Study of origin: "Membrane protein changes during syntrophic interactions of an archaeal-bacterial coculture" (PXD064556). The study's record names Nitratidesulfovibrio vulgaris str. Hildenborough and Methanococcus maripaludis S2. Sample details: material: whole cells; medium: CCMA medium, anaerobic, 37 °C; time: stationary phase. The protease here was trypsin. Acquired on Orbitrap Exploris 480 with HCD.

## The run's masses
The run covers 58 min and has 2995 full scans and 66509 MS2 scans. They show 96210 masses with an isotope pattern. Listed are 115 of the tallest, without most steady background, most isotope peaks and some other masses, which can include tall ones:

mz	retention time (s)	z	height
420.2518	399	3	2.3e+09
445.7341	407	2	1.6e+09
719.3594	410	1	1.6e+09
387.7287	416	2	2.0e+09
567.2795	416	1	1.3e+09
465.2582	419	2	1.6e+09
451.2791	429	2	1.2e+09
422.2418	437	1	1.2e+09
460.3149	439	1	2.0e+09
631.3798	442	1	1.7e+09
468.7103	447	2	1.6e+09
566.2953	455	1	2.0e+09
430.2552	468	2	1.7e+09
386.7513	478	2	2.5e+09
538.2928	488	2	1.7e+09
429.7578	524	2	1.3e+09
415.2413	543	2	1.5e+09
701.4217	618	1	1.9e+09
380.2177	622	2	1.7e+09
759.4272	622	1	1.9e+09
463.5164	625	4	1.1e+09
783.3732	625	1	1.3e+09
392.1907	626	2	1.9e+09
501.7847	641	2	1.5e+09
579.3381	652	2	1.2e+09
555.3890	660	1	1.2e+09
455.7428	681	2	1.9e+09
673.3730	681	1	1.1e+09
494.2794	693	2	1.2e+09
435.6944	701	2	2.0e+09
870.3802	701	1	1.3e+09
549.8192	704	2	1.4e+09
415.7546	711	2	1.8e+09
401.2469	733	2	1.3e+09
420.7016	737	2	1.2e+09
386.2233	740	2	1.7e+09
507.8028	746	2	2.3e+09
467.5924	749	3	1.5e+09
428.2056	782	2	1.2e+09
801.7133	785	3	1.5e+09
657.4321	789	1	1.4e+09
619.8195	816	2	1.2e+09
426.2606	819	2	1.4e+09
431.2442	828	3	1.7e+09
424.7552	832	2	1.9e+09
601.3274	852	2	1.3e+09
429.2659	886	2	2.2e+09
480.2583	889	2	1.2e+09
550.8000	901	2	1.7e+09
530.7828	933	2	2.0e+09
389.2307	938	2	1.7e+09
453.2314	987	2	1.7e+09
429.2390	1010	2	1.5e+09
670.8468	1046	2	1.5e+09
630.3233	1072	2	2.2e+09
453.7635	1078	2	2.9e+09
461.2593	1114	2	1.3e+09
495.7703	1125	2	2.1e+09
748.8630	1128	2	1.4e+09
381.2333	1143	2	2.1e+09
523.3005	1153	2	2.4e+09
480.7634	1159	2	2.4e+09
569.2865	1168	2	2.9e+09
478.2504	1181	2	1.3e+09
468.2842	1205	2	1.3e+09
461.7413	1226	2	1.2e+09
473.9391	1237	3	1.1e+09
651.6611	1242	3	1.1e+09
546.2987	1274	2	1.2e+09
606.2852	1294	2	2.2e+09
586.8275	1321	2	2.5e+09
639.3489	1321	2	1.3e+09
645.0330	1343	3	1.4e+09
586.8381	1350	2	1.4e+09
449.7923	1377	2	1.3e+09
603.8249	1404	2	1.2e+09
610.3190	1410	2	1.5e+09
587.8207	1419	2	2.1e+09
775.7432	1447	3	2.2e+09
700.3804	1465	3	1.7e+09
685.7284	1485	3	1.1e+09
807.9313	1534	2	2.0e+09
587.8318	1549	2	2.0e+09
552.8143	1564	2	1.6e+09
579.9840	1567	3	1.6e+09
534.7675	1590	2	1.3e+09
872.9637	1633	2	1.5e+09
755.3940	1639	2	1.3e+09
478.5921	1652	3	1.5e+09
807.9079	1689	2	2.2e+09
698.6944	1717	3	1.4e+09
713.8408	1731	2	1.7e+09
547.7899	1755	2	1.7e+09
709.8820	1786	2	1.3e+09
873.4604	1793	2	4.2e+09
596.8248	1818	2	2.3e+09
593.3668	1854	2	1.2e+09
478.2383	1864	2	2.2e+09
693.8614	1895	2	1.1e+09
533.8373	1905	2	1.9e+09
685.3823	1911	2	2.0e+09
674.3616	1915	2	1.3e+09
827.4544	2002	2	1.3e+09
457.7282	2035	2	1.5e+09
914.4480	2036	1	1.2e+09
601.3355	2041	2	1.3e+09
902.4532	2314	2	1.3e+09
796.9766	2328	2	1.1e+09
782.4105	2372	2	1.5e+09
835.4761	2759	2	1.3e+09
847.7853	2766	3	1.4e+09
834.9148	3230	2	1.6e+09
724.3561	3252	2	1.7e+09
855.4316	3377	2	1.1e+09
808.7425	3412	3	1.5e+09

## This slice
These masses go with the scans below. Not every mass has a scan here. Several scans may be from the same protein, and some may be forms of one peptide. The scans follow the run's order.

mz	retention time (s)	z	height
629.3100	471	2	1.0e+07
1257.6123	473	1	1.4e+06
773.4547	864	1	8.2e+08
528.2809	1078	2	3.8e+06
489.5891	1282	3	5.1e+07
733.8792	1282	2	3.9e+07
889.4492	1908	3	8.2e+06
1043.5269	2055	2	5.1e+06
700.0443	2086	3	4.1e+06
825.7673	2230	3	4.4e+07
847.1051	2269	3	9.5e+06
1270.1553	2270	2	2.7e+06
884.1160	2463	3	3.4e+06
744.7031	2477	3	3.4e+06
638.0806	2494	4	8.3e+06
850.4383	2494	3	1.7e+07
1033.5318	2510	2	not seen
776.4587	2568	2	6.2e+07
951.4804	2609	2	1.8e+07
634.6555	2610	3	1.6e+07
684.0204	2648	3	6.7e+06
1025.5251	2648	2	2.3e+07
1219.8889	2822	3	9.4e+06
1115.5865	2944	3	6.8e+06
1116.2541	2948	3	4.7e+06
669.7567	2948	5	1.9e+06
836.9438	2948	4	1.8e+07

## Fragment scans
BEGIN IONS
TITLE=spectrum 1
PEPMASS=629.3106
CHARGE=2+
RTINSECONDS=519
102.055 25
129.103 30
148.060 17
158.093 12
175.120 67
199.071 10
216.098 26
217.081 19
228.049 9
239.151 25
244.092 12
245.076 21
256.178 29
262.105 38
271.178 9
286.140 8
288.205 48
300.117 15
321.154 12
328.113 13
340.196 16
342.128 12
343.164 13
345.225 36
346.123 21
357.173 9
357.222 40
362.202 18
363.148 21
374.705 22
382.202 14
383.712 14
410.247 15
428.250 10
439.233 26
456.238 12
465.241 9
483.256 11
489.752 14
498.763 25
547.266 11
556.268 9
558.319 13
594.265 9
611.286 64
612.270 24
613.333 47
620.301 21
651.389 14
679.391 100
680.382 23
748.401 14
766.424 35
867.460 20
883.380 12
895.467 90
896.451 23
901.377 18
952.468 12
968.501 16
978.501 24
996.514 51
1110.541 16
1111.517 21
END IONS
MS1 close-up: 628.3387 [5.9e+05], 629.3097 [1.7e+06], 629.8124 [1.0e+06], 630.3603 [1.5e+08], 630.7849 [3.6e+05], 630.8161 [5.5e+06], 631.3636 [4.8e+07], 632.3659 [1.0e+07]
Assignment: VRTPPQSETNE
How sure: 99%
Lower-ranked matches: none close
Source protein: Ferritin (MMP1159, Q6LY34, Methanococcus maripaludis)
What each peak is: 148.060 (y1) | 262.105 (y2) | 363.148 (y3) | 901.377 (y8) | 256.178 (b2) | 357.222 (b3) | 679.391 (b6) | 340.196 (b6^2) | 766.424 (b7) | 383.712 (b7^2) | 895.467 (b8) | 996.514 (b9) | 498.763 (b9^2) | 1110.541 (b10) | 244.092 (y2-18) | 245.076 (y2-17) | 346.123 (y3-17) | 883.380 (y8-18) | 239.151 (b2-17) | 748.401 (b7-18) | 374.705 (b7-18^2) | 439.233 (b8-18^2) | 978.501 (b9-18) | 489.752 (b9-18^2) | 547.266 (b10-17^2) | 651.389 (a6) | 620.301 (parent-18^2) | 199.071 (int. SE-18) | 216.098 (int. QS) | 217.081 (int. SE) | 102.055 (Imm-E)

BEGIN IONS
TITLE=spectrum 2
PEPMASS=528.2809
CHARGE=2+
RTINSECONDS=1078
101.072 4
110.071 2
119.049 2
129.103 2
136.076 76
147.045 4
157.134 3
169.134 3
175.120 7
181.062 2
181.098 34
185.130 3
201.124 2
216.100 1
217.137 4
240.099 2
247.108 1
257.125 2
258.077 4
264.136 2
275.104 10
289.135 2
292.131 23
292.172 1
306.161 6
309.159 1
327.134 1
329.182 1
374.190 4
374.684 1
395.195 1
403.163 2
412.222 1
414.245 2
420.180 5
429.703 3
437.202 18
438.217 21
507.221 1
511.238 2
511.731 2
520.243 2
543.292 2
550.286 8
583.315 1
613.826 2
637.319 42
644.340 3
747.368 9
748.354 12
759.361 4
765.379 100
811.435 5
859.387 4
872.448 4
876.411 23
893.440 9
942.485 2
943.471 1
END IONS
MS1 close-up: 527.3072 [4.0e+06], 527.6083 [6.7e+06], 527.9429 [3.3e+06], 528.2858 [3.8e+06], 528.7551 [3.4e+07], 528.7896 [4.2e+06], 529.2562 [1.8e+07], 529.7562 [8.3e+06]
Assignment: LMDIAHEVK
How sure: 35%
Lower-ranked matches: something else, 65%
Source protein: Ferritin (MMP1159, Q6LY34, Methanococcus maripaludis), if the peptide is right
What each peak is: 583.315 (y5) | 811.435 (y7) | 942.485 (y8) | 129.103 (y1-18) | 217.137 (a2) | 110.071 (Imm-H)
Looks chimeric with: YQQSIMMR (2+, m/z 528.75): 175.120 (y1) | 292.131 (b2) | 306.161 (y2) | 437.202 (y3) | 507.221 (b4) | 550.286 (y4) | 637.319 (y5) | 765.379 (y6)

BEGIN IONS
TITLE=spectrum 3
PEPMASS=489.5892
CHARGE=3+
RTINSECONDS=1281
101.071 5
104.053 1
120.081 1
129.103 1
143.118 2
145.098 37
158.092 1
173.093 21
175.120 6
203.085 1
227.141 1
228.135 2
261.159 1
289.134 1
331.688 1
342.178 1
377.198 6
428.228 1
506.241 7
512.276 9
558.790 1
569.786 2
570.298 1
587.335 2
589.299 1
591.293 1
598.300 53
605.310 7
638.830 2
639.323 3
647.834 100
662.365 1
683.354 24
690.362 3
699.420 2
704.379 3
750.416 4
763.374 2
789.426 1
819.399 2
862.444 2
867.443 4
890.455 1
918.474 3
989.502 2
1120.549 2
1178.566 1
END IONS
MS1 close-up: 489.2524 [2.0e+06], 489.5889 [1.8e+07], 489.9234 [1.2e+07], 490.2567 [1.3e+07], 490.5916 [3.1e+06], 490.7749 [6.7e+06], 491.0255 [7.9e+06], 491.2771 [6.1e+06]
Assignment: TAVGDRYVVEAMR
How sure: 99%
Lower-ranked matches: none close
Source protein: Phosphoglucosamine mutase (glmM, Q72CK1, Nitratidesulfovibrio vulgaris)
What each peak is: 175.120 (y1) | 377.198 (y3) | 506.241 (y4) | 605.310 (y5) | 704.379 (y6) | 867.443 (y7) | 512.276 (y8^2) | 569.786 (y9^2) | 598.300 (y10^2) | 647.834 (y11^2) | 683.354 (y12^2) | 173.093 (b2) | 763.374 (b7) | 862.444 (b8) | 158.092 (y1-17) | 289.134 (y2-17) | 1178.566 (y10-17) | 589.299 (y10-18^2) | 638.830 (y11-18^2) | 639.323 (y11-17^2) | 145.098 (a2) | 203.085 (int. AM) | 228.135 (int. AVG) | 428.228 (int. VGDR) | 104.053 (Imm-M)

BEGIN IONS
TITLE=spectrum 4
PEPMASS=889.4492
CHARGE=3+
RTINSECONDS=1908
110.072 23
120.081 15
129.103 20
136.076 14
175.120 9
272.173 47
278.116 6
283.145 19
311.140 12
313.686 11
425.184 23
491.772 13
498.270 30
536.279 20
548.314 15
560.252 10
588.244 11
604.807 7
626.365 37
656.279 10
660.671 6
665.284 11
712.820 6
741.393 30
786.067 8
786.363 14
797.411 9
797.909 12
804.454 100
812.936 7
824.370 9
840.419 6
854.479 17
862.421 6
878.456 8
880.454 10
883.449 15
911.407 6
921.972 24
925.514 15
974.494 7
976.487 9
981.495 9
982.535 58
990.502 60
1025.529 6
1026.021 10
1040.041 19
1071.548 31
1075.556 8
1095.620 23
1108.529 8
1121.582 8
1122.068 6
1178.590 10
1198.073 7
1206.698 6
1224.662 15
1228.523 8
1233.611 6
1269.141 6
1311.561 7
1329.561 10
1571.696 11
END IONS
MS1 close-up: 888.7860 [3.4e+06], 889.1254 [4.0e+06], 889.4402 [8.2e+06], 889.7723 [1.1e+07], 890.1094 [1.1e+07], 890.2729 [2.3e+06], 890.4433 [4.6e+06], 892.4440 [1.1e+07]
Assignment: FYNYVHSMGETLELGAIDKPEPR
How sure: 90%
Lower-ranked matches: none close
Source protein: Ferritin (MMP1159, Q6LY34, Methanococcus maripaludis)
What each peak is: 175.120 (y1) | 272.173 (y2) | 498.270 (y4) | 626.365 (y5) | 313.686 (y5^2) | 741.393 (y6) | 854.479 (y7) | 925.514 (y8) | 982.535 (y9) | 491.772 (y9^2) | 1095.620 (y10) | 548.314 (y10^2) | 1224.662 (y11) | 812.936 (y15^2) | 878.456 (y16^2) | 921.972 (y17^2) | 990.502 (y18^2) | 1040.041 (y19^2) | 1178.590 (y21^2) | 786.067 (y21^3) | 840.419 (y22^3) | 311.140 (b2) | 425.184 (b3) | 588.244 (b4) | 824.370 (b6) | 911.407 (b7) | 1228.523 (b10) | 1329.561 (b11) | 665.284 (b11^2) | 1571.696 (b13) | 1198.073 (b21^2) | 981.495 (y18-18^2) | 1311.561 (b11-18) | 656.279 (b11-18^2) | 712.820 (b12-18^2) | 283.145 (a2) | 560.252 (a4) | 278.116 (int. YN) | 110.072 (Imm-H) | 120.081 (Imm-F) | 136.076 (Imm-Y)

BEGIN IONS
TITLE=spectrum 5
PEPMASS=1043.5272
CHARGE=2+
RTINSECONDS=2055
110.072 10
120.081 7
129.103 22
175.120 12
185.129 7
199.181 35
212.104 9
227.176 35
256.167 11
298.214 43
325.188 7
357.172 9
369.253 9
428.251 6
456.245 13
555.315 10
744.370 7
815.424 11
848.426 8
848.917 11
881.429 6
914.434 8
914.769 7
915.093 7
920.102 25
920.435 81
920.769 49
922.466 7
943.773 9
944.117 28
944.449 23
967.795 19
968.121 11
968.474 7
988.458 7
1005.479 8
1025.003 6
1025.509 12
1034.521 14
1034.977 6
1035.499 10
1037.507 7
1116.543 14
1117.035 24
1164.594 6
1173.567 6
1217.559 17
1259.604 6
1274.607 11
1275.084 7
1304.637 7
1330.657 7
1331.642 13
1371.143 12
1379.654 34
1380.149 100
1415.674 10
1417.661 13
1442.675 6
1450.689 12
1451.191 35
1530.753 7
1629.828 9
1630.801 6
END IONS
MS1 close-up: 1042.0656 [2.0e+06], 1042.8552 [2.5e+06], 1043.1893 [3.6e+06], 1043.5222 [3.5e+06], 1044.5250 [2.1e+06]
Assignment: ADLGVVISASHNPFMDNGIK isolated at M+1
How sure: 80%
Lower-ranked matches: something else, 20%
Source protein: Phosphoglucosamine mutase (glmM, Q72CK1, Nitratidesulfovibrio vulgaris), if the peptide is right
What each peak is: 1035.499 (y9) | 1259.604 (y11) | 1417.661 (y13) | 1530.753 (y14) | 1629.828 (y15) | 815.424 (y15^2) | 357.172 (b4) | 456.245 (b5) | 555.315 (b6) | 1164.594 (b12) | 129.103 (y1-18) | 428.251 (a5) | 1034.521 (parent-17^2) | 110.072 (Imm-H) | 120.081 (Imm-F)

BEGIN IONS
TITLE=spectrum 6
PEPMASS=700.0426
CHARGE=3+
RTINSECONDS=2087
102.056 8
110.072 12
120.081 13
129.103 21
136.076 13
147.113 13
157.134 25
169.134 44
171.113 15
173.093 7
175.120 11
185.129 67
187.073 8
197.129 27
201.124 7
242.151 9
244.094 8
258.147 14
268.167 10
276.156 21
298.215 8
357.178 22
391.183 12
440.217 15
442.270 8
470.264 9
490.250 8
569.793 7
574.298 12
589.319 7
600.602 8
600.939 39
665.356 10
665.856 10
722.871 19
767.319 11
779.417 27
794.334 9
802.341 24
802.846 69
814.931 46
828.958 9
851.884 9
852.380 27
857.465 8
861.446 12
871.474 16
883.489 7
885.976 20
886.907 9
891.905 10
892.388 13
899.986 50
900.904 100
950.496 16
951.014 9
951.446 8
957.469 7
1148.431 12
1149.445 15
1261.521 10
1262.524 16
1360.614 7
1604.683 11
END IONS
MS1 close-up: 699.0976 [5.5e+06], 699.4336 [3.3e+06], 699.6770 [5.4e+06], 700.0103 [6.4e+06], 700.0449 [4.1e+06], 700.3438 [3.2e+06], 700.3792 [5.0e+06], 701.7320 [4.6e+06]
Assignment: ADIGLALDGDADRLIVVDEK
How sure: 99%
Lower-ranked matches: none close
Source protein: Phosphoglucosamine mutase (glmM, Q72CK1, Nitratidesulfovibrio vulgaris)
What each peak is: 147.113 (y1) | 276.156 (y2) | 391.183 (y3) | 490.250 (y4) | 589.319 (y5) | 665.356 (y12^2) | 722.871 (y13^2) | 779.417 (y14^2) | 814.931 (y15^2) | 871.474 (y16^2) | 899.986 (y17^2) | 187.073 (b2) | 357.178 (b4) | 470.264 (b5) | 129.103 (y1-18) | 258.147 (y2-18) | 442.270 (a5) | 242.151 (int. GLA) | 244.094 (int. GDA) | 298.215 (int. LAL) | 102.056 (Imm-E) | 665.856 (y12^2 isotope)

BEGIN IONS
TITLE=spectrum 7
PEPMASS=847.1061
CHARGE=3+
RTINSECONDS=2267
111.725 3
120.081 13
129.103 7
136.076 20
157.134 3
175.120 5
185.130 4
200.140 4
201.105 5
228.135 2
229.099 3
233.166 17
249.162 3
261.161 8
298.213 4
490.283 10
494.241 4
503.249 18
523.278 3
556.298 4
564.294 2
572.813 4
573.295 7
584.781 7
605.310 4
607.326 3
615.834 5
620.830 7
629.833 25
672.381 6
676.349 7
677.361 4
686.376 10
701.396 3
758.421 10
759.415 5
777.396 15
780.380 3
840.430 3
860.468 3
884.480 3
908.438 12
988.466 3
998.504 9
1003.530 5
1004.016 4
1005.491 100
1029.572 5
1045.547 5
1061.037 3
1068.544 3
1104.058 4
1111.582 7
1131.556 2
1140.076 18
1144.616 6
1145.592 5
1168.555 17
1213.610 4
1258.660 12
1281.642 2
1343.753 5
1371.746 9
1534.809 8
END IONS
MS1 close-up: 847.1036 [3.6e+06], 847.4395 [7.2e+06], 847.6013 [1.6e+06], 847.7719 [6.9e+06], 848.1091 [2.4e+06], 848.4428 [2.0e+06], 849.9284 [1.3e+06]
Assignment: LFGTDGLRGQVNIYPMTADMALR
How sure: 99%
Lower-ranked matches: none close
Source protein: Phosphoglucosamine mutase (glmM, Q72CK1, Nitratidesulfovibrio vulgaris)
What each peak is: 175.120 (y1) | 490.283 (y4) | 605.310 (y5) | 676.349 (y6) | 777.396 (y7) | 908.438 (y8) | 1005.491 (y9) | 503.249 (y9^2) | 1168.555 (y10) | 584.781 (y10^2) | 1281.642 (y11) | 1003.530 (y18^2) | 1061.037 (y19^2) | 1140.076 (y21^2) | 1213.610 (y22^2) | 261.161 (b2) | 860.468 (b8) | 1045.547 (b10) | 523.278 (b10^2) | 1144.616 (b11) | 572.813 (b11^2) | 1258.660 (b12) | 629.833 (b12^2) | 1371.746 (b13) | 686.376 (b13^2) | 1534.809 (b14) | 988.466 (y9-17) | 494.241 (y9-18^2) | 1131.556 (y21-17^2) | 564.294 (b11-17^2) | 620.830 (b12-18^2) | 233.166 (a2) | 1343.753 (a13) | 157.134 (int. AL-28) | 185.130 (int. AL) | 200.140 (int. QV-28) | 201.105 (int. PM-28) | 228.135 (int. QV) | 229.099 (int. PM) | 120.081 (Imm-F) | 136.076 (Imm-Y)

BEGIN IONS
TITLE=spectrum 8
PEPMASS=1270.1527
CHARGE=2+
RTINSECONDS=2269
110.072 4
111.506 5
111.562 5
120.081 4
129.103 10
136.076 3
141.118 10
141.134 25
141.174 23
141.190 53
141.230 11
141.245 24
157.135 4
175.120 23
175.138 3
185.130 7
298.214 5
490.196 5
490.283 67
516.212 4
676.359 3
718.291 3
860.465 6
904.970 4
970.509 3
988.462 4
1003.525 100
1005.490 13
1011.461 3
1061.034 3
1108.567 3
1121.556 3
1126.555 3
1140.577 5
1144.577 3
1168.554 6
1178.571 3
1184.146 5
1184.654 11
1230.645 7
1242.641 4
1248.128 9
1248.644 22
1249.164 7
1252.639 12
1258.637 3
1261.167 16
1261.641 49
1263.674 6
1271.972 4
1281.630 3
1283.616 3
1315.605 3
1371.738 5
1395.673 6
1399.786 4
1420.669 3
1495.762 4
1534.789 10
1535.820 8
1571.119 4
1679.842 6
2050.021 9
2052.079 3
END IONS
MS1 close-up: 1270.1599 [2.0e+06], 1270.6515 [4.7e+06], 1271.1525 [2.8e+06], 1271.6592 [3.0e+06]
The same neutral mass as scan 7, in a different charge state and at about the same time. Shared peaks include scan 7's b14, y1, y4, y9, y10, y11, y18^2 and y19^2.
Assignment: LFGTDGLRGQVNIYPMTADMALR
How sure: 90%
Lower-ranked matches: none close
Source protein: Phosphoglucosamine mutase (glmM, Q72CK1, Nitratidesulfovibrio vulgaris)
What each peak is: 175.120 (y1) | 490.283 (y4) | 1005.490 (y9) | 1168.554 (y10) | 1281.630 (y11) | 1395.673 (y12) | 1679.842 (y15) | 1003.525 (y18^2) | 1061.034 (y19^2) | 860.465 (b8) | 1258.637 (b12) | 1371.738 (b13) | 1534.789 (b14) | 2050.021 (b19) | 1126.555 (b21^2) | 988.462 (y9-17) | 1261.641 (parent-17^2) | 157.135 (int. AL-28) | 185.130 (int. AL) | 516.212 (int. PMTAD) | 120.081 (Imm-F) | 136.076 (Imm-Y)

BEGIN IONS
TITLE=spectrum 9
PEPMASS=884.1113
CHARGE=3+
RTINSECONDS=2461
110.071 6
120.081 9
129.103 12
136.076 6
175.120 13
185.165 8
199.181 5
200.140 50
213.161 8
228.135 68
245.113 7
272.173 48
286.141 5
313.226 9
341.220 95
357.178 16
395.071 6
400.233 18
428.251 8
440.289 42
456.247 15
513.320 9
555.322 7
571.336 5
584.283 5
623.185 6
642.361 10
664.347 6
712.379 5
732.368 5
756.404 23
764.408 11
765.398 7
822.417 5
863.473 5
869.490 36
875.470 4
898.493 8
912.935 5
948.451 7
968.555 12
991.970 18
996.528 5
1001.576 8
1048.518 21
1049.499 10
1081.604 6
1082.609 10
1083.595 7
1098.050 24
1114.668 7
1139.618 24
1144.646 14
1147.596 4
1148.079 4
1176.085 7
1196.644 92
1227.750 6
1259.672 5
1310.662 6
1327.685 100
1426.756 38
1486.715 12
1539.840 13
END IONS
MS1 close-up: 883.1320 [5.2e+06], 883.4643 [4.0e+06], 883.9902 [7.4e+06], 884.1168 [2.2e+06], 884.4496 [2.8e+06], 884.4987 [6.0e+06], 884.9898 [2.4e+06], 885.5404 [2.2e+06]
Assignment: ADLGVVISASHNPFMDNGIKFFDR
How sure: 99%
Lower-ranked matches: none close
Source protein: Phosphoglucosamine mutase (glmM, Q72CK1, Nitratidesulfovibrio vulgaris)
What each peak is: 175.120 (y1) | 584.283 (y4) | 712.379 (y5) | 996.528 (y8) | 1486.715 (y12) | 912.935 (y15^2) | 948.451 (y16^2) | 991.970 (y17^2) | 1048.518 (y18^2) | 1098.050 (y19^2) | 1176.085 (y21^2) | 357.178 (b4) | 456.247 (b5) | 555.322 (b6) | 1147.596 (b12-17) | 428.251 (a5) | 110.071 (Imm-H) | 120.081 (Imm-F)

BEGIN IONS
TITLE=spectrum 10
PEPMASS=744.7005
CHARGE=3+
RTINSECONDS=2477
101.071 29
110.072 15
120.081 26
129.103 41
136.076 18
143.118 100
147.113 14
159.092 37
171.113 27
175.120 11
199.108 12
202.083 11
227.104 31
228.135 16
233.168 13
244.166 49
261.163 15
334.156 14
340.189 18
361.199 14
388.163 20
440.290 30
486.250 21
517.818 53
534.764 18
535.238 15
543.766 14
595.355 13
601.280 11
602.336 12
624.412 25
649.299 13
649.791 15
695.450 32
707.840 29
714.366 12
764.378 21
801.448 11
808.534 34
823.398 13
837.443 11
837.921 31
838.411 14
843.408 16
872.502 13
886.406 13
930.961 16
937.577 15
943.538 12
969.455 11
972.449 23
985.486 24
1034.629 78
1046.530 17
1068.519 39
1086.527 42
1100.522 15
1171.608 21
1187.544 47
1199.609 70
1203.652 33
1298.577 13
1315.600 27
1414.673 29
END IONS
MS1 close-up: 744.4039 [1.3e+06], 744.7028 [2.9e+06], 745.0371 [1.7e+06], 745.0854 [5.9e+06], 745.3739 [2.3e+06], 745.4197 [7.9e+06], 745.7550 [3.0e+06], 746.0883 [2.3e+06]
Assignment: GISNWFIVQSQEELDHAMK
How sure: 99%
Lower-ranked matches: none close
Source protein: Ferritin (MMP1159, Q6LY34, Methanococcus maripaludis)
What each peak is: 147.113 (y1) | 486.250 (y4) | 601.280 (y5) | 714.366 (y6) | 843.408 (y7) | 972.449 (y8) | 1100.522 (y9) | 1187.544 (y10) | 1315.600 (y11) | 1414.673 (y12) | 707.840 (y12^2) | 764.378 (y13^2) | 837.921 (y14^2) | 930.961 (y15^2) | 171.113 (b2) | 129.103 (y1-18) | 1298.577 (y11-17) | 649.299 (y11-18^2) | 649.791 (y11-17^2) | 969.455 (b17-17^2) | 143.118 (a2) | 388.163 (int. SNW) | 101.071 (Imm-Q) | 110.072 (Imm-H) | 120.081 (Imm-F) | 159.092 (Imm-W)
Looks chimeric with: VDWAREEVTLPELAALPVPK (3+, m/z 745.09): 244.166 (y2) | 440.290 (y4) | 624.412 (y6) | 695.450 (y7) | 808.534 (y8) | 886.406 (b7) | 937.577 (y9) | 985.486 (b8) | 1034.629 (y10) | 1086.527 (b9) | 1199.609 (b10)

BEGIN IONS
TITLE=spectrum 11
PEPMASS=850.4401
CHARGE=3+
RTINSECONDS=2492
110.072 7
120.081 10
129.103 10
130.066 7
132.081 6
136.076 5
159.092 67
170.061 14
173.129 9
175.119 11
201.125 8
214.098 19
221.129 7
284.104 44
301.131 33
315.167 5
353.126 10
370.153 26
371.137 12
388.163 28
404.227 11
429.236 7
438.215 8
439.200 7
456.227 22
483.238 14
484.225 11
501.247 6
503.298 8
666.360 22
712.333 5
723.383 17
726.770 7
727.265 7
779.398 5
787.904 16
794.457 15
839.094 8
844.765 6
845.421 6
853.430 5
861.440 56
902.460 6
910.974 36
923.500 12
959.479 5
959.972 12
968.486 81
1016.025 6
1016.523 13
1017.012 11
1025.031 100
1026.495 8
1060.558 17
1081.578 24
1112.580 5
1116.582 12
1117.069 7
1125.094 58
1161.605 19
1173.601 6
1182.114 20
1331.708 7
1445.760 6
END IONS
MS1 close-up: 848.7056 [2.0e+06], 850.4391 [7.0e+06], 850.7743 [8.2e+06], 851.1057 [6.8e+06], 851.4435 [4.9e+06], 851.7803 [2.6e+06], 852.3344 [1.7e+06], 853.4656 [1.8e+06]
Assignment: WNSIIDVFENGLTHEKYVTQR
How sure: 99%
Lower-ranked matches: none close
Source protein: Ferritin (MMP1159, Q6LY34, Methanococcus maripaludis)
What each peak is: 175.119 (y1) | 404.227 (y3) | 503.298 (y4) | 666.360 (y5) | 794.457 (y6) | 923.500 (y7) | 1060.558 (y8) | 1161.605 (y9) | 1331.708 (y11) | 1445.760 (y12) | 723.383 (y12^2) | 787.904 (y13^2) | 861.440 (y14^2) | 910.974 (y15^2) | 968.486 (y16^2) | 1025.031 (y17^2) | 1081.578 (y18^2) | 1125.094 (y19^2) | 1182.114 (y20^2) | 301.131 (b2) | 388.163 (b3) | 501.247 (b4) | 779.398 (y13-17^2) | 902.460 (y15-17^2) | 959.479 (y16-18^2) | 959.972 (y16-17^2) | 1016.025 (y17-18^2) | 1016.523 (y17-17^2) | 1116.582 (y19-17^2) | 1173.601 (y20-17^2) | 284.104 (b2-17) | 370.153 (b3-18) | 371.137 (b3-17) | 483.238 (b4-18) | 484.225 (b4-17) | 712.333 (b6-17) | 844.765 (parent-17^3) | 173.129 (int. SI-28) | 201.125 (int. SI) | 315.167 (int. NSI) | 429.236 (int. SIID) | 110.072 (Imm-H) | 120.081 (Imm-F) | 136.076 (Imm-Y) | 159.092 (Imm-W)

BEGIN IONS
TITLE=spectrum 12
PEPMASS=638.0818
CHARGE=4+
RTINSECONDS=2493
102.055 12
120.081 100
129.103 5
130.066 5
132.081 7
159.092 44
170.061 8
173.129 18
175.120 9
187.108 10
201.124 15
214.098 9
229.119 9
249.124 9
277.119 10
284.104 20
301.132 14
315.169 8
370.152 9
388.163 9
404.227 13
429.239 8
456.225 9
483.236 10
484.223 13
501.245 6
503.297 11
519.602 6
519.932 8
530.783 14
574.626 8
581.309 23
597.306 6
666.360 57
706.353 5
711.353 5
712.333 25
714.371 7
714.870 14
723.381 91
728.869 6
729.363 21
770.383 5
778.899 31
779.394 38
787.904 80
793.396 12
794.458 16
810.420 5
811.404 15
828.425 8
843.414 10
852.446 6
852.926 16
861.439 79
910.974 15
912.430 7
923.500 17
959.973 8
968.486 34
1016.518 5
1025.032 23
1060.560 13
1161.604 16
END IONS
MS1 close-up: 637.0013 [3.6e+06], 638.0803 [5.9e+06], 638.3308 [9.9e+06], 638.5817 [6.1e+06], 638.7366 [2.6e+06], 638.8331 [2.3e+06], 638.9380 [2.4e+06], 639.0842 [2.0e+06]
Same neutral mass as scan 11, at another charge and at about the same time. Recurring here: that scan's y8, y9, y12^2, y13^2, y14^2, y15^2, y16^2 and y17^2.
Assignment: WNSIIDVFENGLTHEKYVTQR
How sure: 99%
Lower-ranked matches: none close
Source protein: Ferritin (MMP1159, Q6LY34, Methanococcus maripaludis)
What each peak is: 175.120 (y1) | 404.227 (y3) | 503.297 (y4) | 666.360 (y5) | 794.458 (y6) | 923.500 (y7) | 1060.560 (y8) | 530.783 (y8^2) | 1161.604 (y9) | 581.309 (y9^2) | 723.381 (y12^2) | 787.904 (y13^2) | 861.439 (y14^2) | 574.626 (y14^3) | 910.974 (y15^2) | 968.486 (y16^2) | 1025.032 (y17^2) | 301.132 (b2) | 388.163 (b3) | 501.245 (b4) | 729.363 (b6) | 828.425 (b7) | 714.371 (y12-18^2) | 714.870 (y12-17^2) | 778.899 (y13-18^2) | 779.394 (y13-17^2) | 852.926 (y14-17^2) | 959.973 (y16-17^2) | 1016.518 (y17-17^2) | 284.104 (b2-17) | 370.152 (b3-18) | 483.236 (b4-18) | 484.223 (b4-17) | 597.306 (b5-17) | 711.353 (b6-18) | 712.333 (b6-17) | 810.420 (b7-18) | 811.404 (b7-17) | 173.129 (int. SI-28) | 201.124 (int. SI) | 229.119 (int. ID) | 249.124 (int. FE-28) | 277.119 (int. FE) | 315.169 (int. NSI) | 429.239 (int. SIID) | 102.055 (Imm-E) | 120.081 (Imm-F) | 159.092 (Imm-W)

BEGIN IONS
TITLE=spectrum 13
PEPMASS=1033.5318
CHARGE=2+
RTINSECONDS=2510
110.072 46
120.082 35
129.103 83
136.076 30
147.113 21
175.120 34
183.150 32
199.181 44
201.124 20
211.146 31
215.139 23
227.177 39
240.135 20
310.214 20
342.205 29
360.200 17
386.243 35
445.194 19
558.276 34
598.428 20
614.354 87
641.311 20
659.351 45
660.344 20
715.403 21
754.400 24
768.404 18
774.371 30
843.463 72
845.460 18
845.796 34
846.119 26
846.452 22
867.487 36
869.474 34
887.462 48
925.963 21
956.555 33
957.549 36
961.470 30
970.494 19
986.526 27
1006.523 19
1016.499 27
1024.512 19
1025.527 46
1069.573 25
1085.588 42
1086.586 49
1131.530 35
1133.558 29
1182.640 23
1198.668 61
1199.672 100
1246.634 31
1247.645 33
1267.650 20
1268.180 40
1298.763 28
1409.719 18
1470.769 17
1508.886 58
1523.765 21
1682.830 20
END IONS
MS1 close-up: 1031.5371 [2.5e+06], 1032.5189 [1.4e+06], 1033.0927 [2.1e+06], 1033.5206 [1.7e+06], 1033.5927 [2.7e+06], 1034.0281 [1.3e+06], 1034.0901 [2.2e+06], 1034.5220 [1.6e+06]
Assignment: LTGGDVNYLM(ox)VLDGELGQR
How sure: 90%
Lower-ranked matches: none close
Source protein: Ferritin (MMP1159, Q6LY34, Methanococcus maripaludis)
What each peak is: 175.120 (y1) | 360.200 (y3) | 659.351 (y6) | 774.371 (y7) | 887.462 (y8) | 986.526 (y9) | 1133.558 (y10) | 1246.634 (y11) | 1409.719 (y12) | 1523.765 (y13) | 215.139 (b2) | 1069.573 (y10-64) | 558.276 (y10-18^2) | 1024.512 (parent-18^2) | 136.076 (Imm-Y) | 1247.645 (y11 isotope)
Looks chimeric with: LLDTDPLVLEIGATPGDVVK (2+, m/z 1033.08): 147.113 (y1) | 227.177 (b2) | 342.205 (b3) | 614.354 (y6) | 715.403 (y7) | 843.463 (y9) | 867.487 (b8) | 1085.588 (y11) | 1198.668 (y12)

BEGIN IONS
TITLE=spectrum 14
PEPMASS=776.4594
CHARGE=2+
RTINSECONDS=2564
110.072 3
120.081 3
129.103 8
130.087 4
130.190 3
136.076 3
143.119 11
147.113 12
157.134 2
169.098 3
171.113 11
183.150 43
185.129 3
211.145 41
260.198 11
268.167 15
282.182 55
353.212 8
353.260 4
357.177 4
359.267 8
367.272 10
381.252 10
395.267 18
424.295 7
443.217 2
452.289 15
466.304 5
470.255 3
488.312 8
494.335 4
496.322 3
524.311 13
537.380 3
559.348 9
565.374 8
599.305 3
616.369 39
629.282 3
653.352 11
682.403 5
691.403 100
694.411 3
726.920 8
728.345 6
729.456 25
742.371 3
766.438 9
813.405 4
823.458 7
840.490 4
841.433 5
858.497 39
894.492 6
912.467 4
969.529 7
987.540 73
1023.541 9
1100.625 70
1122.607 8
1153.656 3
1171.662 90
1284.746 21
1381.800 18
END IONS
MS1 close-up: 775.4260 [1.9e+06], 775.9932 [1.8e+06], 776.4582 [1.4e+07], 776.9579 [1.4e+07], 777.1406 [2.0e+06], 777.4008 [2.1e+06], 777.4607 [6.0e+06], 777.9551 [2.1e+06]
Assignment: VAPLALEELGAEVIK
How sure: 99%
Lower-ranked matches: none close
Source protein: Phosphoglucosamine mutase (glmM, Q72CK1, Nitratidesulfovibrio vulgaris)
What each peak is: 147.113 (y1) | 260.198 (y2) | 359.267 (y3) | 488.312 (y4) | 559.348 (y5) | 616.369 (y6) | 729.456 (y7) | 858.497 (y8) | 987.540 (y9) | 1100.625 (y10) | 1171.662 (y11) | 1284.746 (y12) | 1381.800 (y13) | 691.403 (y13^2) | 726.920 (y14^2) | 171.113 (b2) | 268.167 (b3) | 381.252 (b4) | 452.289 (b5) | 565.374 (b6) | 694.411 (b7) | 823.458 (b8) | 129.103 (y1-18) | 130.087 (y1-17) | 840.490 (y8-18) | 969.529 (y9-18) | 1153.656 (y11-18) | 682.403 (y13-18^2) | 143.119 (a2) | 424.295 (a5) | 537.380 (a6) | 157.134 (int. LA-28) | 169.098 (int. AP) | 183.150 (int. PL-28) | 185.129 (int. LA) | 211.145 (int. PL) | 282.182 (int. APL) | 357.177 (int. GAEV) | 395.267 (int. PLAL) | 443.217 (int. ALEE) | 524.311 (int. PLALE) | 653.352 (int. PLALEE)

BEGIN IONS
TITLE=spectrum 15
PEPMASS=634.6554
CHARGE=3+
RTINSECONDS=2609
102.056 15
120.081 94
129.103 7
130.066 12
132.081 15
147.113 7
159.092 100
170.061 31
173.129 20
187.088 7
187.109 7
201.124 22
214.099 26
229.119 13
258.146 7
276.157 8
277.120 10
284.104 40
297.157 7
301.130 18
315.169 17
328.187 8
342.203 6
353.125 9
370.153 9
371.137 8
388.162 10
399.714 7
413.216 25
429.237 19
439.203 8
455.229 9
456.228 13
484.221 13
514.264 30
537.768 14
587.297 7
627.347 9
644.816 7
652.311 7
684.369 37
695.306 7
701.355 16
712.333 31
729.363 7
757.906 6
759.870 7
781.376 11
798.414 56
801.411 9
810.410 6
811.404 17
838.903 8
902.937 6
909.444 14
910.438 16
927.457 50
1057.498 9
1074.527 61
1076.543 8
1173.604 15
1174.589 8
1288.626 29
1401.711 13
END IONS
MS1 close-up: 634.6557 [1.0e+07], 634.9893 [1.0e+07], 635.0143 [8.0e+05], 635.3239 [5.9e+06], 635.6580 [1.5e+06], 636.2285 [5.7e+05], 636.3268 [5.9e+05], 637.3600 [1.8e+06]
Relative to scan 12, the neutral mass is about 647.35 Da lighter. The peaks in common include scan 12's b2, b3 and b6. Moved by the same mass, divided by the ion's charge: scan 12's y8 to 413.216 (y3 here), y12^2 to 399.714 (y7^2 here), y14^2 to 537.768 (y9^2 here), y15^2 to 587.297 (y10^2 here), y16^2 to 644.816 (y11^2 here).
Assignment: WNSIIDVFENGLTHEK
How sure: 99%
Lower-ranked matches: none close
Source protein: Ferritin (MMP1159, Q6LY34, Methanococcus maripaludis)
What each peak is: 147.113 (y1) | 276.157 (y2) | 413.216 (y3) | 514.264 (y4) | 627.347 (y5) | 684.369 (y6) | 798.414 (y7) | 399.714 (y7^2) | 927.457 (y8) | 1074.527 (y9) | 537.768 (y9^2) | 1173.604 (y10) | 587.297 (y10^2) | 1288.626 (y11) | 644.816 (y11^2) | 1401.711 (y12) | 701.355 (y12^2) | 757.906 (y13^2) | 801.411 (y14^2) | 301.130 (b2) | 388.162 (b3) | 729.363 (b6) | 129.103 (y1-18) | 258.146 (y2-18) | 130.066 (y2-17^2) | 781.376 (y7-17) | 909.444 (y8-18) | 910.438 (y8-17) | 455.229 (y8-18^2) | 1057.498 (y9-17) | 284.104 (b2-17) | 370.153 (b3-18) | 371.137 (b3-17) | 484.221 (b4-17) | 712.333 (b6-17) | 810.410 (b7-18) | 811.404 (b7-17) | 173.129 (int. SI-28) | 201.124 (int. SI) | 229.119 (int. ID) | 277.120 (int. FE) | 297.157 (int. NSI-18) | 315.169 (int. NSI) | 328.187 (int. IDV) | 342.203 (int. IID) | 429.237 (int. SIID) | 102.056 (Imm-E) | 120.081 (Imm-F) | 159.092 (Imm-W)

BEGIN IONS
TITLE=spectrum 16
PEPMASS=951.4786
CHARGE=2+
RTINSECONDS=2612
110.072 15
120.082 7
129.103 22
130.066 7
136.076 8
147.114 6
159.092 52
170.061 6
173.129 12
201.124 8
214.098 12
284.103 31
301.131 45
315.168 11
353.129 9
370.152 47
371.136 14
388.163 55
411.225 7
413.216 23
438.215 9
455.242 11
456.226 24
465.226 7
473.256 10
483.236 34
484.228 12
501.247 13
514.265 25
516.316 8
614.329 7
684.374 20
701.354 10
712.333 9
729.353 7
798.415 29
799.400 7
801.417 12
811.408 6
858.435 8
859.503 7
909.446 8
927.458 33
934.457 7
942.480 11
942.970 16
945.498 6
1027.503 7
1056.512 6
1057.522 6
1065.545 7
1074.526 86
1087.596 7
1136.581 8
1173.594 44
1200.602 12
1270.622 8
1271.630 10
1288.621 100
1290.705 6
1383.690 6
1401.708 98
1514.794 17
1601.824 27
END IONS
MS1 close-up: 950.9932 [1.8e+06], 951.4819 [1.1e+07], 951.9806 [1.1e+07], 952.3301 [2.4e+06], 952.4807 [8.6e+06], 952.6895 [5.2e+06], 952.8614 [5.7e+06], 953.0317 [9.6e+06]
The same neutral mass as scan 15, at another charge and at about the same time. The peaks in common include that scan's y7, y8, y9, y10, y11, y12, y12^2 and y14^2.
Assignment: WNSIIDVFENGLTHEK
How sure: 99%
Lower-ranked matches: none close
Source protein: Ferritin (MMP1159, Q6LY34, Methanococcus maripaludis)
What each peak is: 147.114 (y1) | 413.216 (y3) | 514.265 (y4) | 684.374 (y6) | 798.415 (y7) | 927.458 (y8) | 1074.526 (y9) | 1173.594 (y10) | 1288.621 (y11) | 1401.708 (y12) | 701.354 (y12^2) | 1514.794 (y13) | 1601.824 (y14) | 801.417 (y14^2) | 858.435 (y15^2) | 301.131 (b2) | 388.163 (b3) | 501.247 (b4) | 614.329 (b5) | 729.353 (b6) | 129.103 (y1-18) | 909.446 (y8-18) | 1056.512 (y9-18) | 1270.622 (y11-18) | 1383.690 (y12-18) | 284.103 (b2-17) | 370.152 (b3-18) | 371.136 (b3-17) | 483.236 (b4-18) | 712.333 (b6-17) | 811.408 (b7-17) | 473.256 (a4) | 942.480 (parent-18^2) | 942.970 (parent-17^2) | 173.129 (int. SI-28) | 201.124 (int. SI) | 315.168 (int. NSI) | 110.072 (Imm-H) | 120.082 (Imm-F) | 159.092 (Imm-W) | 1057.522 (y9-18 isotope) | 1271.630 (y11-18 isotope)

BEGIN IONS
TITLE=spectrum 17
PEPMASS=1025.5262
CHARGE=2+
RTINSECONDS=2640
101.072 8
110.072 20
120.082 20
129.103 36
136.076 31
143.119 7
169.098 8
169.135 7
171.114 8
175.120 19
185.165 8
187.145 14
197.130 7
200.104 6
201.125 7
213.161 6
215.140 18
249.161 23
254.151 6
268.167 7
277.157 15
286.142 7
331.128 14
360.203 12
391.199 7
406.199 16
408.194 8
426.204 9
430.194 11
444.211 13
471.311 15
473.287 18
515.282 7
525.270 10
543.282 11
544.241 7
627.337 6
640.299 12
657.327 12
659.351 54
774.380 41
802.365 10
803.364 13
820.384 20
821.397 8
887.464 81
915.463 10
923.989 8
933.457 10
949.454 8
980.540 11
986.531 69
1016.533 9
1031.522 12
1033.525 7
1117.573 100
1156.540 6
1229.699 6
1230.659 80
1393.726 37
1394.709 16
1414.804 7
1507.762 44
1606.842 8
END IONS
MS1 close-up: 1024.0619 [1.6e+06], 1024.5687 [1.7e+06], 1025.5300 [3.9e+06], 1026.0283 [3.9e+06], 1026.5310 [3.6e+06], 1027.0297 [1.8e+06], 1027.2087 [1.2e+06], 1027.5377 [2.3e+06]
Compared with scan 13, the neutral mass is about 16.01 Da lighter. The peaks in common include that scan's b2, y1, y3, y6, y7, y8 and y9. Shifted by that mass: that scan's y12 to 1393.726, y13 to 1507.762.
Assignment: LTGGDVNYLMVLDGELGQR
How sure: 99%
Lower-ranked matches: none close
Source protein: Ferritin (MMP1159, Q6LY34, Methanococcus maripaludis)
What each peak is: 175.120 (y1) | 360.203 (y3) | 473.287 (y4) | 659.351 (y6) | 774.380 (y7) | 887.464 (y8) | 986.531 (y9) | 1117.573 (y10) | 1230.659 (y11) | 1393.726 (y12) | 1507.762 (y13) | 1606.842 (y14) | 215.140 (b2) | 444.211 (b5) | 543.282 (b6) | 657.327 (b7) | 820.384 (b8) | 197.130 (b2-18) | 254.151 (b3-18) | 426.204 (b5-18) | 525.270 (b6-18) | 640.299 (b7-17) | 803.364 (b8-17) | 915.463 (b9-18) | 187.145 (a2) | 515.282 (a6) | 143.119 (int. LG-28) | 171.114 (int. LG) | 185.165 (int. VL-28) | 213.161 (int. VL) | 249.161 (int. YL-28) | 277.157 (int. YL) | 286.142 (int. LDG) | 331.128 (int. TGGD) | 391.199 (int. NYL) | 101.072 (Imm-Q) | 136.076 (Imm-Y)

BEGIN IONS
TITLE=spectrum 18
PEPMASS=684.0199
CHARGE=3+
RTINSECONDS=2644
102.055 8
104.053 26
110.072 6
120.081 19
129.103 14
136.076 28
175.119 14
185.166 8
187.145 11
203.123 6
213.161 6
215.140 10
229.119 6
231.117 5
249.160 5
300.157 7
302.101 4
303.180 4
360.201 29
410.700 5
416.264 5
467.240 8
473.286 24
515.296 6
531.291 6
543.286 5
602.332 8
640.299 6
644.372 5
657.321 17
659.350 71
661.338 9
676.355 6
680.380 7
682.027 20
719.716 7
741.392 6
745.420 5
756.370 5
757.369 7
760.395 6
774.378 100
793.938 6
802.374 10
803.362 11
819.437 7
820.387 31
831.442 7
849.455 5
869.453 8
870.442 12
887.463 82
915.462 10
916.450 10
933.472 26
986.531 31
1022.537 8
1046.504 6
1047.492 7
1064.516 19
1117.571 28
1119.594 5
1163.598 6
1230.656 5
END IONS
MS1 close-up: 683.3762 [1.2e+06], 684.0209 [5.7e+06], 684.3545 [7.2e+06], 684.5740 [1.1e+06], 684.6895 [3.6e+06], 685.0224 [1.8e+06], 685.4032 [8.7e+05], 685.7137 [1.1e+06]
Same neutral mass as scan 17, at another charge and at about the same time. Shared peaks include scan 17's y3, y4, y6, y7, y8, y9, y10 and y11.
Assignment: LTGGDVNYLMVLDGELGQR
How sure: 99%
Lower-ranked matches: none close
Source protein: Ferritin (MMP1159, Q6LY34, Methanococcus maripaludis)
What each peak is: 175.119 (y1) | 303.180 (y2) | 360.201 (y3) | 473.286 (y4) | 602.332 (y5) | 659.350 (y6) | 774.378 (y7) | 887.463 (y8) | 986.531 (y9) | 1117.571 (y10) | 1230.656 (y11) | 215.140 (b2) | 543.286 (b6) | 657.321 (b7) | 820.387 (b8) | 933.472 (b9) | 1064.516 (b10) | 756.370 (y7-18) | 869.453 (y8-18) | 870.442 (y8-17) | 640.299 (b7-17) | 802.374 (b8-18) | 803.362 (b8-17) | 915.462 (b9-18) | 916.450 (b9-17) | 1046.504 (b10-18) | 1047.492 (b10-17) | 187.145 (a2) | 185.166 (int. VL-28) | 203.123 (int. MV-28) | 213.161 (int. VL) | 229.119 (int. LD) | 231.117 (int. MV) | 300.157 (int. GEL) | 302.101 (int. DGE) | 102.055 (Imm-E) | 104.053 (Imm-M) | 136.076 (Imm-Y)

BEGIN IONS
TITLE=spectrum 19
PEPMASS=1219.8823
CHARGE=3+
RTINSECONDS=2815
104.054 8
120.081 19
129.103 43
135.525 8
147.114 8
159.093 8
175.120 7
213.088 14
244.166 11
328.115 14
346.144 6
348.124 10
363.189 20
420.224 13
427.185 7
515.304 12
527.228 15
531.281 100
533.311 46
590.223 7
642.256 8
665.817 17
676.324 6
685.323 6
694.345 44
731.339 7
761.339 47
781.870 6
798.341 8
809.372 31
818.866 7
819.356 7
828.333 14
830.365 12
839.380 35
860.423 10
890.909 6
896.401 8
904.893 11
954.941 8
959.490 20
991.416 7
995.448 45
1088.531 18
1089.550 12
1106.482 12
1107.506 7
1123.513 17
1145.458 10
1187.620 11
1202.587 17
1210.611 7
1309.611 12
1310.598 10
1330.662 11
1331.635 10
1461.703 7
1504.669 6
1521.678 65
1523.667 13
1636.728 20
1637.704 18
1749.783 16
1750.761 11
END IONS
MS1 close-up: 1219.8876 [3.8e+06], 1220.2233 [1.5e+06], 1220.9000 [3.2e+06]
Assignment: SGFKLPDDVENQMTDMVLDPDWQWDYPASEK isolated at M+1
How sure: 99%
Lower-ranked matches: none close
Source protein: Phosphoglucosamine mutase (glmM, Q72CK1, Nitratidesulfovibrio vulgaris)
What each peak is: 147.114 (y1) | 363.189 (y3) | 531.281 (y5) | 694.345 (y6) | 809.372 (y7) | 995.448 (y8) | 1123.513 (y9) | 1521.678 (y12) | 761.339 (y12^2) | 1749.783 (y14) | 420.224 (b4) | 533.311 (b5) | 860.423 (b8) | 959.490 (b9) | 1088.531 (b10) | 1202.587 (b11) | 665.817 (b12^2) | 731.339 (b13^2) | 781.870 (b14^2) | 839.380 (b15^2) | 904.893 (b16^2) | 129.103 (y1-18) | 1106.482 (y9-17) | 515.304 (b5-18) | 830.365 (b15-18^2) | 213.088 (int. PD) | 328.115 (int. PDD) | 346.144 (int. DMV) | 348.124 (int. MTD) | 427.185 (int. PDDV) | 527.228 (int. PDWQ) | 828.333 (int. PDWQWD) | 104.054 (Imm-M) | 120.081 (Imm-F) | 159.093 (Imm-W)

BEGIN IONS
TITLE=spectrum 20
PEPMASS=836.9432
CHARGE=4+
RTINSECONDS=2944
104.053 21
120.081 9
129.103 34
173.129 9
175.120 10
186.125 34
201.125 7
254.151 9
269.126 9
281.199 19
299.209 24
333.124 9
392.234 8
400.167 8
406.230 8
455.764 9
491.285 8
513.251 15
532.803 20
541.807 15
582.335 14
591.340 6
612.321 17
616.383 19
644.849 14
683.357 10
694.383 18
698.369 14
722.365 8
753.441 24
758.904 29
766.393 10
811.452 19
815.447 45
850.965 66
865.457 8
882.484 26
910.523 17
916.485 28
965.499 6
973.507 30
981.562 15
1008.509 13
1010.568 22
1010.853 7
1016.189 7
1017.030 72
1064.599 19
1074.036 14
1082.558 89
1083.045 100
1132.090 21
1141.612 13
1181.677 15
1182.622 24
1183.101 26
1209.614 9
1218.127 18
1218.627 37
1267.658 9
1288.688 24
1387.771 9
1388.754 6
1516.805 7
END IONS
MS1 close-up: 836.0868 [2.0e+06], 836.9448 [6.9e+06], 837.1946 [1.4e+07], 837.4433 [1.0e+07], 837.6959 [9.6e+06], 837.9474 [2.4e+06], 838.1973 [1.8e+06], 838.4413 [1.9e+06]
Assignment: GKLPGNMLVATVMSNMALEVFMKEHGGTLLR
How sure: 99%
Lower-ranked matches: none close
Source protein: Phosphoglucosamine mutase (glmM, Q72CK1, Nitratidesulfovibrio vulgaris)
What each peak is: 175.120 (y1) | 616.383 (y6) | 753.441 (y7) | 882.484 (y8) | 1141.612 (y10) | 1288.688 (y11) | 644.849 (y11^2) | 1387.771 (y12) | 694.383 (y12^2) | 1516.805 (y13) | 758.904 (y13^2) | 815.447 (y14^2) | 850.965 (y15^2) | 916.485 (y16^2) | 973.507 (y17^2) | 1017.030 (y18^2) | 1218.127 (y22^2) | 1267.658 (y23^2) | 1016.189 (y28^3) | 186.125 (b2) | 299.209 (b3) | 698.369 (b7) | 811.452 (b8) | 406.230 (b8^2) | 910.523 (b9) | 455.764 (b9^2) | 981.562 (b10) | 491.285 (b10^2) | 541.807 (b11^2) | 1181.677 (b12) | 591.340 (b12^2) | 865.457 (y8-17) | 1008.509 (y18-17^2) | 1074.036 (y19-17^2) | 1209.614 (y22-17^2) | 281.199 (b3-18) | 1064.599 (b11-18) | 532.803 (b11-18^2) | 582.335 (b12-18^2) | 173.129 (int. TV-28) | 201.125 (int. TV) | 269.126 (int. PGN) | 333.124 (int. MSN) | 400.167 (int. PGNM) | 513.251 (int. PGNML) | 612.321 (int. PGNMLV) | 104.053 (Imm-M) | 120.081 (Imm-F) | 1218.627 (y22^2 isotope)

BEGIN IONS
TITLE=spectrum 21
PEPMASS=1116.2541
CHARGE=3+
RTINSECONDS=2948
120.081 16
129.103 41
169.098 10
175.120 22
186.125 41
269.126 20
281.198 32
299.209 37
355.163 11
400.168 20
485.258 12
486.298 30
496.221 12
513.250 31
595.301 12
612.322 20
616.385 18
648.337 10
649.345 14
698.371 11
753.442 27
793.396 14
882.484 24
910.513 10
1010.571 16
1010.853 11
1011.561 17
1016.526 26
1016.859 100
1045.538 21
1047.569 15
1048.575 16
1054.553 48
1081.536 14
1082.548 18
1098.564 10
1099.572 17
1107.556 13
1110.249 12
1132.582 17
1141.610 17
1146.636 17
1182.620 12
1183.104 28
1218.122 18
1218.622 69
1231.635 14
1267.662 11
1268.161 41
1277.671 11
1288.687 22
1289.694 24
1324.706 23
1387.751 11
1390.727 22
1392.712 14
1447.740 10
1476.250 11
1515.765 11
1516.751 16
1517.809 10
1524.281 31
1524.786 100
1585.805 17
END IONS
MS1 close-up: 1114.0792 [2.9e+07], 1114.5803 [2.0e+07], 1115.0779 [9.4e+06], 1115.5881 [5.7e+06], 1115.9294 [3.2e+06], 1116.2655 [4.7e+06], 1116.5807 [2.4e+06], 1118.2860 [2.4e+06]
Assignment: GKLPGNMLVATVMSN(deam)MALEVFMKEHGGTLLR isolated at M+1
How sure: 75%
Lower-ranked matches: GKLPGNMLVATVMSNMALEVFMKEHGGTLLR isolated at M+2, 15%
The extra dalton could be deamidation or an isotope peak.
Source protein: Phosphoglucosamine mutase (glmM, Q72CK1, Nitratidesulfovibrio vulgaris)
What each peak is under the best match: 175.120 (y1) | 616.385 (y6) | 753.442 (y7) | 882.484 (y8) | 1010.571 (y9) | 1141.610 (y10) | 1288.687 (y11) | 1387.751 (y12) | 1132.582 (y20^2) | 1183.104 (y21^2) | 1218.622 (y22^2) | 1268.161 (y23^2) | 1324.706 (y24^2) | 1524.281 (y28^2) | 186.125 (b2) | 299.209 (b3) | 698.371 (b7) | 910.513 (b9) | 1515.765 (y28-17^2) | 169.098 (b2-17) | 281.198 (b3-18) | 648.337 (b13-17^2) | 1110.249 (parent-17^3) | 269.126 (int. PGN) | 400.168 (int. PGNM) | 513.250 (int. PGNML) | 612.322 (int. PGNMLV) | 120.081 (Imm-F) | 1289.694 (y11 isotope) | 1524.786 (y28^2 isotope)

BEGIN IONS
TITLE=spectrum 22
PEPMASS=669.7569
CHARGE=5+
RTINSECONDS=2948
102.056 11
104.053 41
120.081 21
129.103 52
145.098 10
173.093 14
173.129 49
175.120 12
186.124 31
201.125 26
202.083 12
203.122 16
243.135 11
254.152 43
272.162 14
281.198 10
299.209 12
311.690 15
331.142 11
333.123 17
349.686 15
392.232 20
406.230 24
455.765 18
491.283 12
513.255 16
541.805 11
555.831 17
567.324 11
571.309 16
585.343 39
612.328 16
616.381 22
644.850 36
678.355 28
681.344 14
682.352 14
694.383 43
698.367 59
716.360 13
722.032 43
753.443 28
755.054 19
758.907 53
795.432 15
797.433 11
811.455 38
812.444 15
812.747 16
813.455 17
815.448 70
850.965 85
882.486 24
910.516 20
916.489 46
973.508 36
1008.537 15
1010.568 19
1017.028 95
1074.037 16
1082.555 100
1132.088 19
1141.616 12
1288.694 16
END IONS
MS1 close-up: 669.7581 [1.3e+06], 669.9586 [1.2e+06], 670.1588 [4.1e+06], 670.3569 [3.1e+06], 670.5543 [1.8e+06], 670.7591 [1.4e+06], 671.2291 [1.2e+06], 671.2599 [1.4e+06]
Same neutral mass as scan 20, in a different charge state and at about the same time. Shared peaks include that scan's y11^2, y12^2, y13^2, y14^2, y15^2, y16^2, y17^2 and y18^2.
Assignment: GKLPGNMLVATVMSNMALEVFMKEHGGTLLR
How sure: 99%
Lower-ranked matches: none close
Source protein: Phosphoglucosamine mutase (glmM, Q72CK1, Nitratidesulfovibrio vulgaris)
What each peak is: 175.120 (y1) | 616.381 (y6) | 753.443 (y7) | 882.486 (y8) | 1010.568 (y9) | 1141.616 (y10) | 571.309 (y10^2) | 1288.694 (y11) | 644.850 (y11^2) | 694.383 (y12^2) | 758.907 (y13^2) | 815.448 (y14^2) | 850.965 (y15^2) | 916.489 (y16^2) | 973.508 (y17^2) | 1017.028 (y18^2) | 678.355 (y18^3) | 1082.555 (y19^2) | 722.032 (y19^3) | 1132.088 (y20^2) | 755.054 (y20^3) | 186.124 (b2) | 299.209 (b3) | 567.324 (b6) | 698.367 (b7) | 349.686 (b7^2) | 811.455 (b8) | 406.230 (b8^2) | 910.516 (b9) | 455.765 (b9^2) | 491.283 (b10^2) | 541.805 (b11^2) | 1074.037 (y19-17^2) | 281.198 (b3-18) | 681.344 (b7-17) | 145.098 (int. AT-28) | 173.093 (int. AT) | 173.129 (int. TV-28) | 201.125 (int. TV) | 202.083 (int. SN) | 243.135 (int. LE) | 254.152 (int. VAT-18) | 272.162 (int. VAT) | 333.123 (int. MSN) | 513.255 (int. PGNML) | 102.056 (Imm-E) | 104.053 (Imm-M) | 120.081 (Imm-F)

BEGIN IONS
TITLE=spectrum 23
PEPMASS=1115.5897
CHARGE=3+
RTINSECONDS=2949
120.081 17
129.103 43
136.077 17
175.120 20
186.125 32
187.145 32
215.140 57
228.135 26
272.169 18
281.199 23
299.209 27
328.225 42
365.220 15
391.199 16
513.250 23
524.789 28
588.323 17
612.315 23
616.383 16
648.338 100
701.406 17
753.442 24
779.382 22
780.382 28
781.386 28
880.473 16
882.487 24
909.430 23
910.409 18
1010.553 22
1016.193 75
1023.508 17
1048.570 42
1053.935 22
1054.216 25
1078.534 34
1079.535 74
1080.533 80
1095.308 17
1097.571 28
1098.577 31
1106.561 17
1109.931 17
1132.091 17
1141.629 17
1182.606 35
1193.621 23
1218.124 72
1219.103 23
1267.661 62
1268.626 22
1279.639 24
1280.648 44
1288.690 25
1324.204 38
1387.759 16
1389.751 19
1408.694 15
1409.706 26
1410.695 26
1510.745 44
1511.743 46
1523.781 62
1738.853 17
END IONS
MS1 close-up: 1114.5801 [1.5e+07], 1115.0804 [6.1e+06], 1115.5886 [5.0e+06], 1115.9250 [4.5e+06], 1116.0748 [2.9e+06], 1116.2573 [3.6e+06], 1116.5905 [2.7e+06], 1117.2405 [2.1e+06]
Same neutral mass as scan 22, at another charge and at about the same time. Shared peaks include that scan's b3, y1, y6, y7, y8, y10, y11 and y20^2.
Assignment: GKLPGNMLVATVMSNMALEVFMKEHGGTLLR
How sure: 90%
Lower-ranked matches: none close
Source protein: Phosphoglucosamine mutase (glmM, Q72CK1, Nitratidesulfovibrio vulgaris)
What each peak is: 175.120 (y1) | 616.383 (y6) | 753.442 (y7) | 882.487 (y8) | 1141.629 (y10) | 1288.690 (y11) | 1387.759 (y12) | 1132.091 (y20^2) | 1182.606 (y21^2) | 1218.124 (y22^2) | 1267.661 (y23^2) | 1324.204 (y24^2) | 1523.781 (y28^2) | 1016.193 (y28^3) | 186.125 (b2) | 299.209 (b3) | 281.199 (b3-18) | 328.225 (int. TLL) | 513.250 (int. PGNML) | 120.081 (Imm-F)

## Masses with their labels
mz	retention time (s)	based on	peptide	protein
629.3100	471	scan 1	VRTPPQSETNE	Ferritin (Q6LY34)
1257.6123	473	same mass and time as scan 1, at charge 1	VRTPPQSETNE	Ferritin (Q6LY34)
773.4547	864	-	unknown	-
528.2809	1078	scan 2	LMDIAHEVK (only a guess)	Ferritin (Q6LY34), if the peptide is right
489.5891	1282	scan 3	TAVGDRYVVEAMR	glmM
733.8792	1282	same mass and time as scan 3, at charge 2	TAVGDRYVVEAMR	glmM
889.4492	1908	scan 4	FYNYVHSMGETLELGAIDKPEPR	Ferritin (Q6LY34)
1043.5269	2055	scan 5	ADLGVVISASHNPFMDNGIK isolated at M+1 (uncertain)	glmM, if the peptide is right
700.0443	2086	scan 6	ADIGLALDGDADRLIVVDEK	glmM
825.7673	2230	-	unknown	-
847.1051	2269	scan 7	LFGTDGLRGQVNIYPMTADMALR	glmM
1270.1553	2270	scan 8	LFGTDGLRGQVNIYPMTADMALR	glmM
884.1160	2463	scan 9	ADLGVVISASHNPFMDNGIKFFDR	glmM
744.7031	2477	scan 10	GISNWFIVQSQEELDHAMK	Ferritin (Q6LY34)
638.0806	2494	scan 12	WNSIIDVFENGLTHEKYVTQR	Ferritin (Q6LY34)
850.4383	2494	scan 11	WNSIIDVFENGLTHEKYVTQR	Ferritin (Q6LY34)
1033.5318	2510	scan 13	LTGGDVNYLM(ox)VLDGELGQR	Ferritin (Q6LY34)
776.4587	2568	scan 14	VAPLALEELGAEVIK	glmM
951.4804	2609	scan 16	WNSIIDVFENGLTHEK	Ferritin (Q6LY34)
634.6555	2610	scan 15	WNSIIDVFENGLTHEK	Ferritin (Q6LY34)
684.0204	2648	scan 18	LTGGDVNYLMVLDGELGQR	Ferritin (Q6LY34)
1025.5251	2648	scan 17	LTGGDVNYLMVLDGELGQR	Ferritin (Q6LY34)
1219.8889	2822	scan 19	SGFKLPDDVENQMTDMVLDPDWQWDYPASEK isolated at M+1	glmM
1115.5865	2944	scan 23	GKLPGNMLVATVMSNMALEVFMKEHGGTLLR	glmM
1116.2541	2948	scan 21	GKLPGNMLVATVMSN(deam)MALEVFMKEHGGTLLR isolated at M+1 (uncertain)	glmM
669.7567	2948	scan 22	GKLPGNMLVATVMSNMALEVFMKEHGGTLLR	glmM
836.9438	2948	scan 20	GKLPGNMLVATVMSNMALEVFMKEHGGTLLR	glmM

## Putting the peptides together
- Scans 1, 4, 10, 11, 12, 13, 15, 16, 17 and 18: 6 peptides of Ferritin (MMP1159, Q6LY34, Methanococcus maripaludis). These scans cover residues 37-99 and 142-171 of its 171 residues. Scan 2 may belong here too.
- Scans 3, 6, 7, 8, 9, 14, 19, 20, 21, 22 and 23: 7 peptides of Phosphoglucosamine mutase (glmM, Q72CK1, Nitratidesulfovibrio vulgaris). These scans cover residues 5-27, 93-147, 192-206, 237-256 and 277-320 of its 450 residues. Scan 5 may belong here too.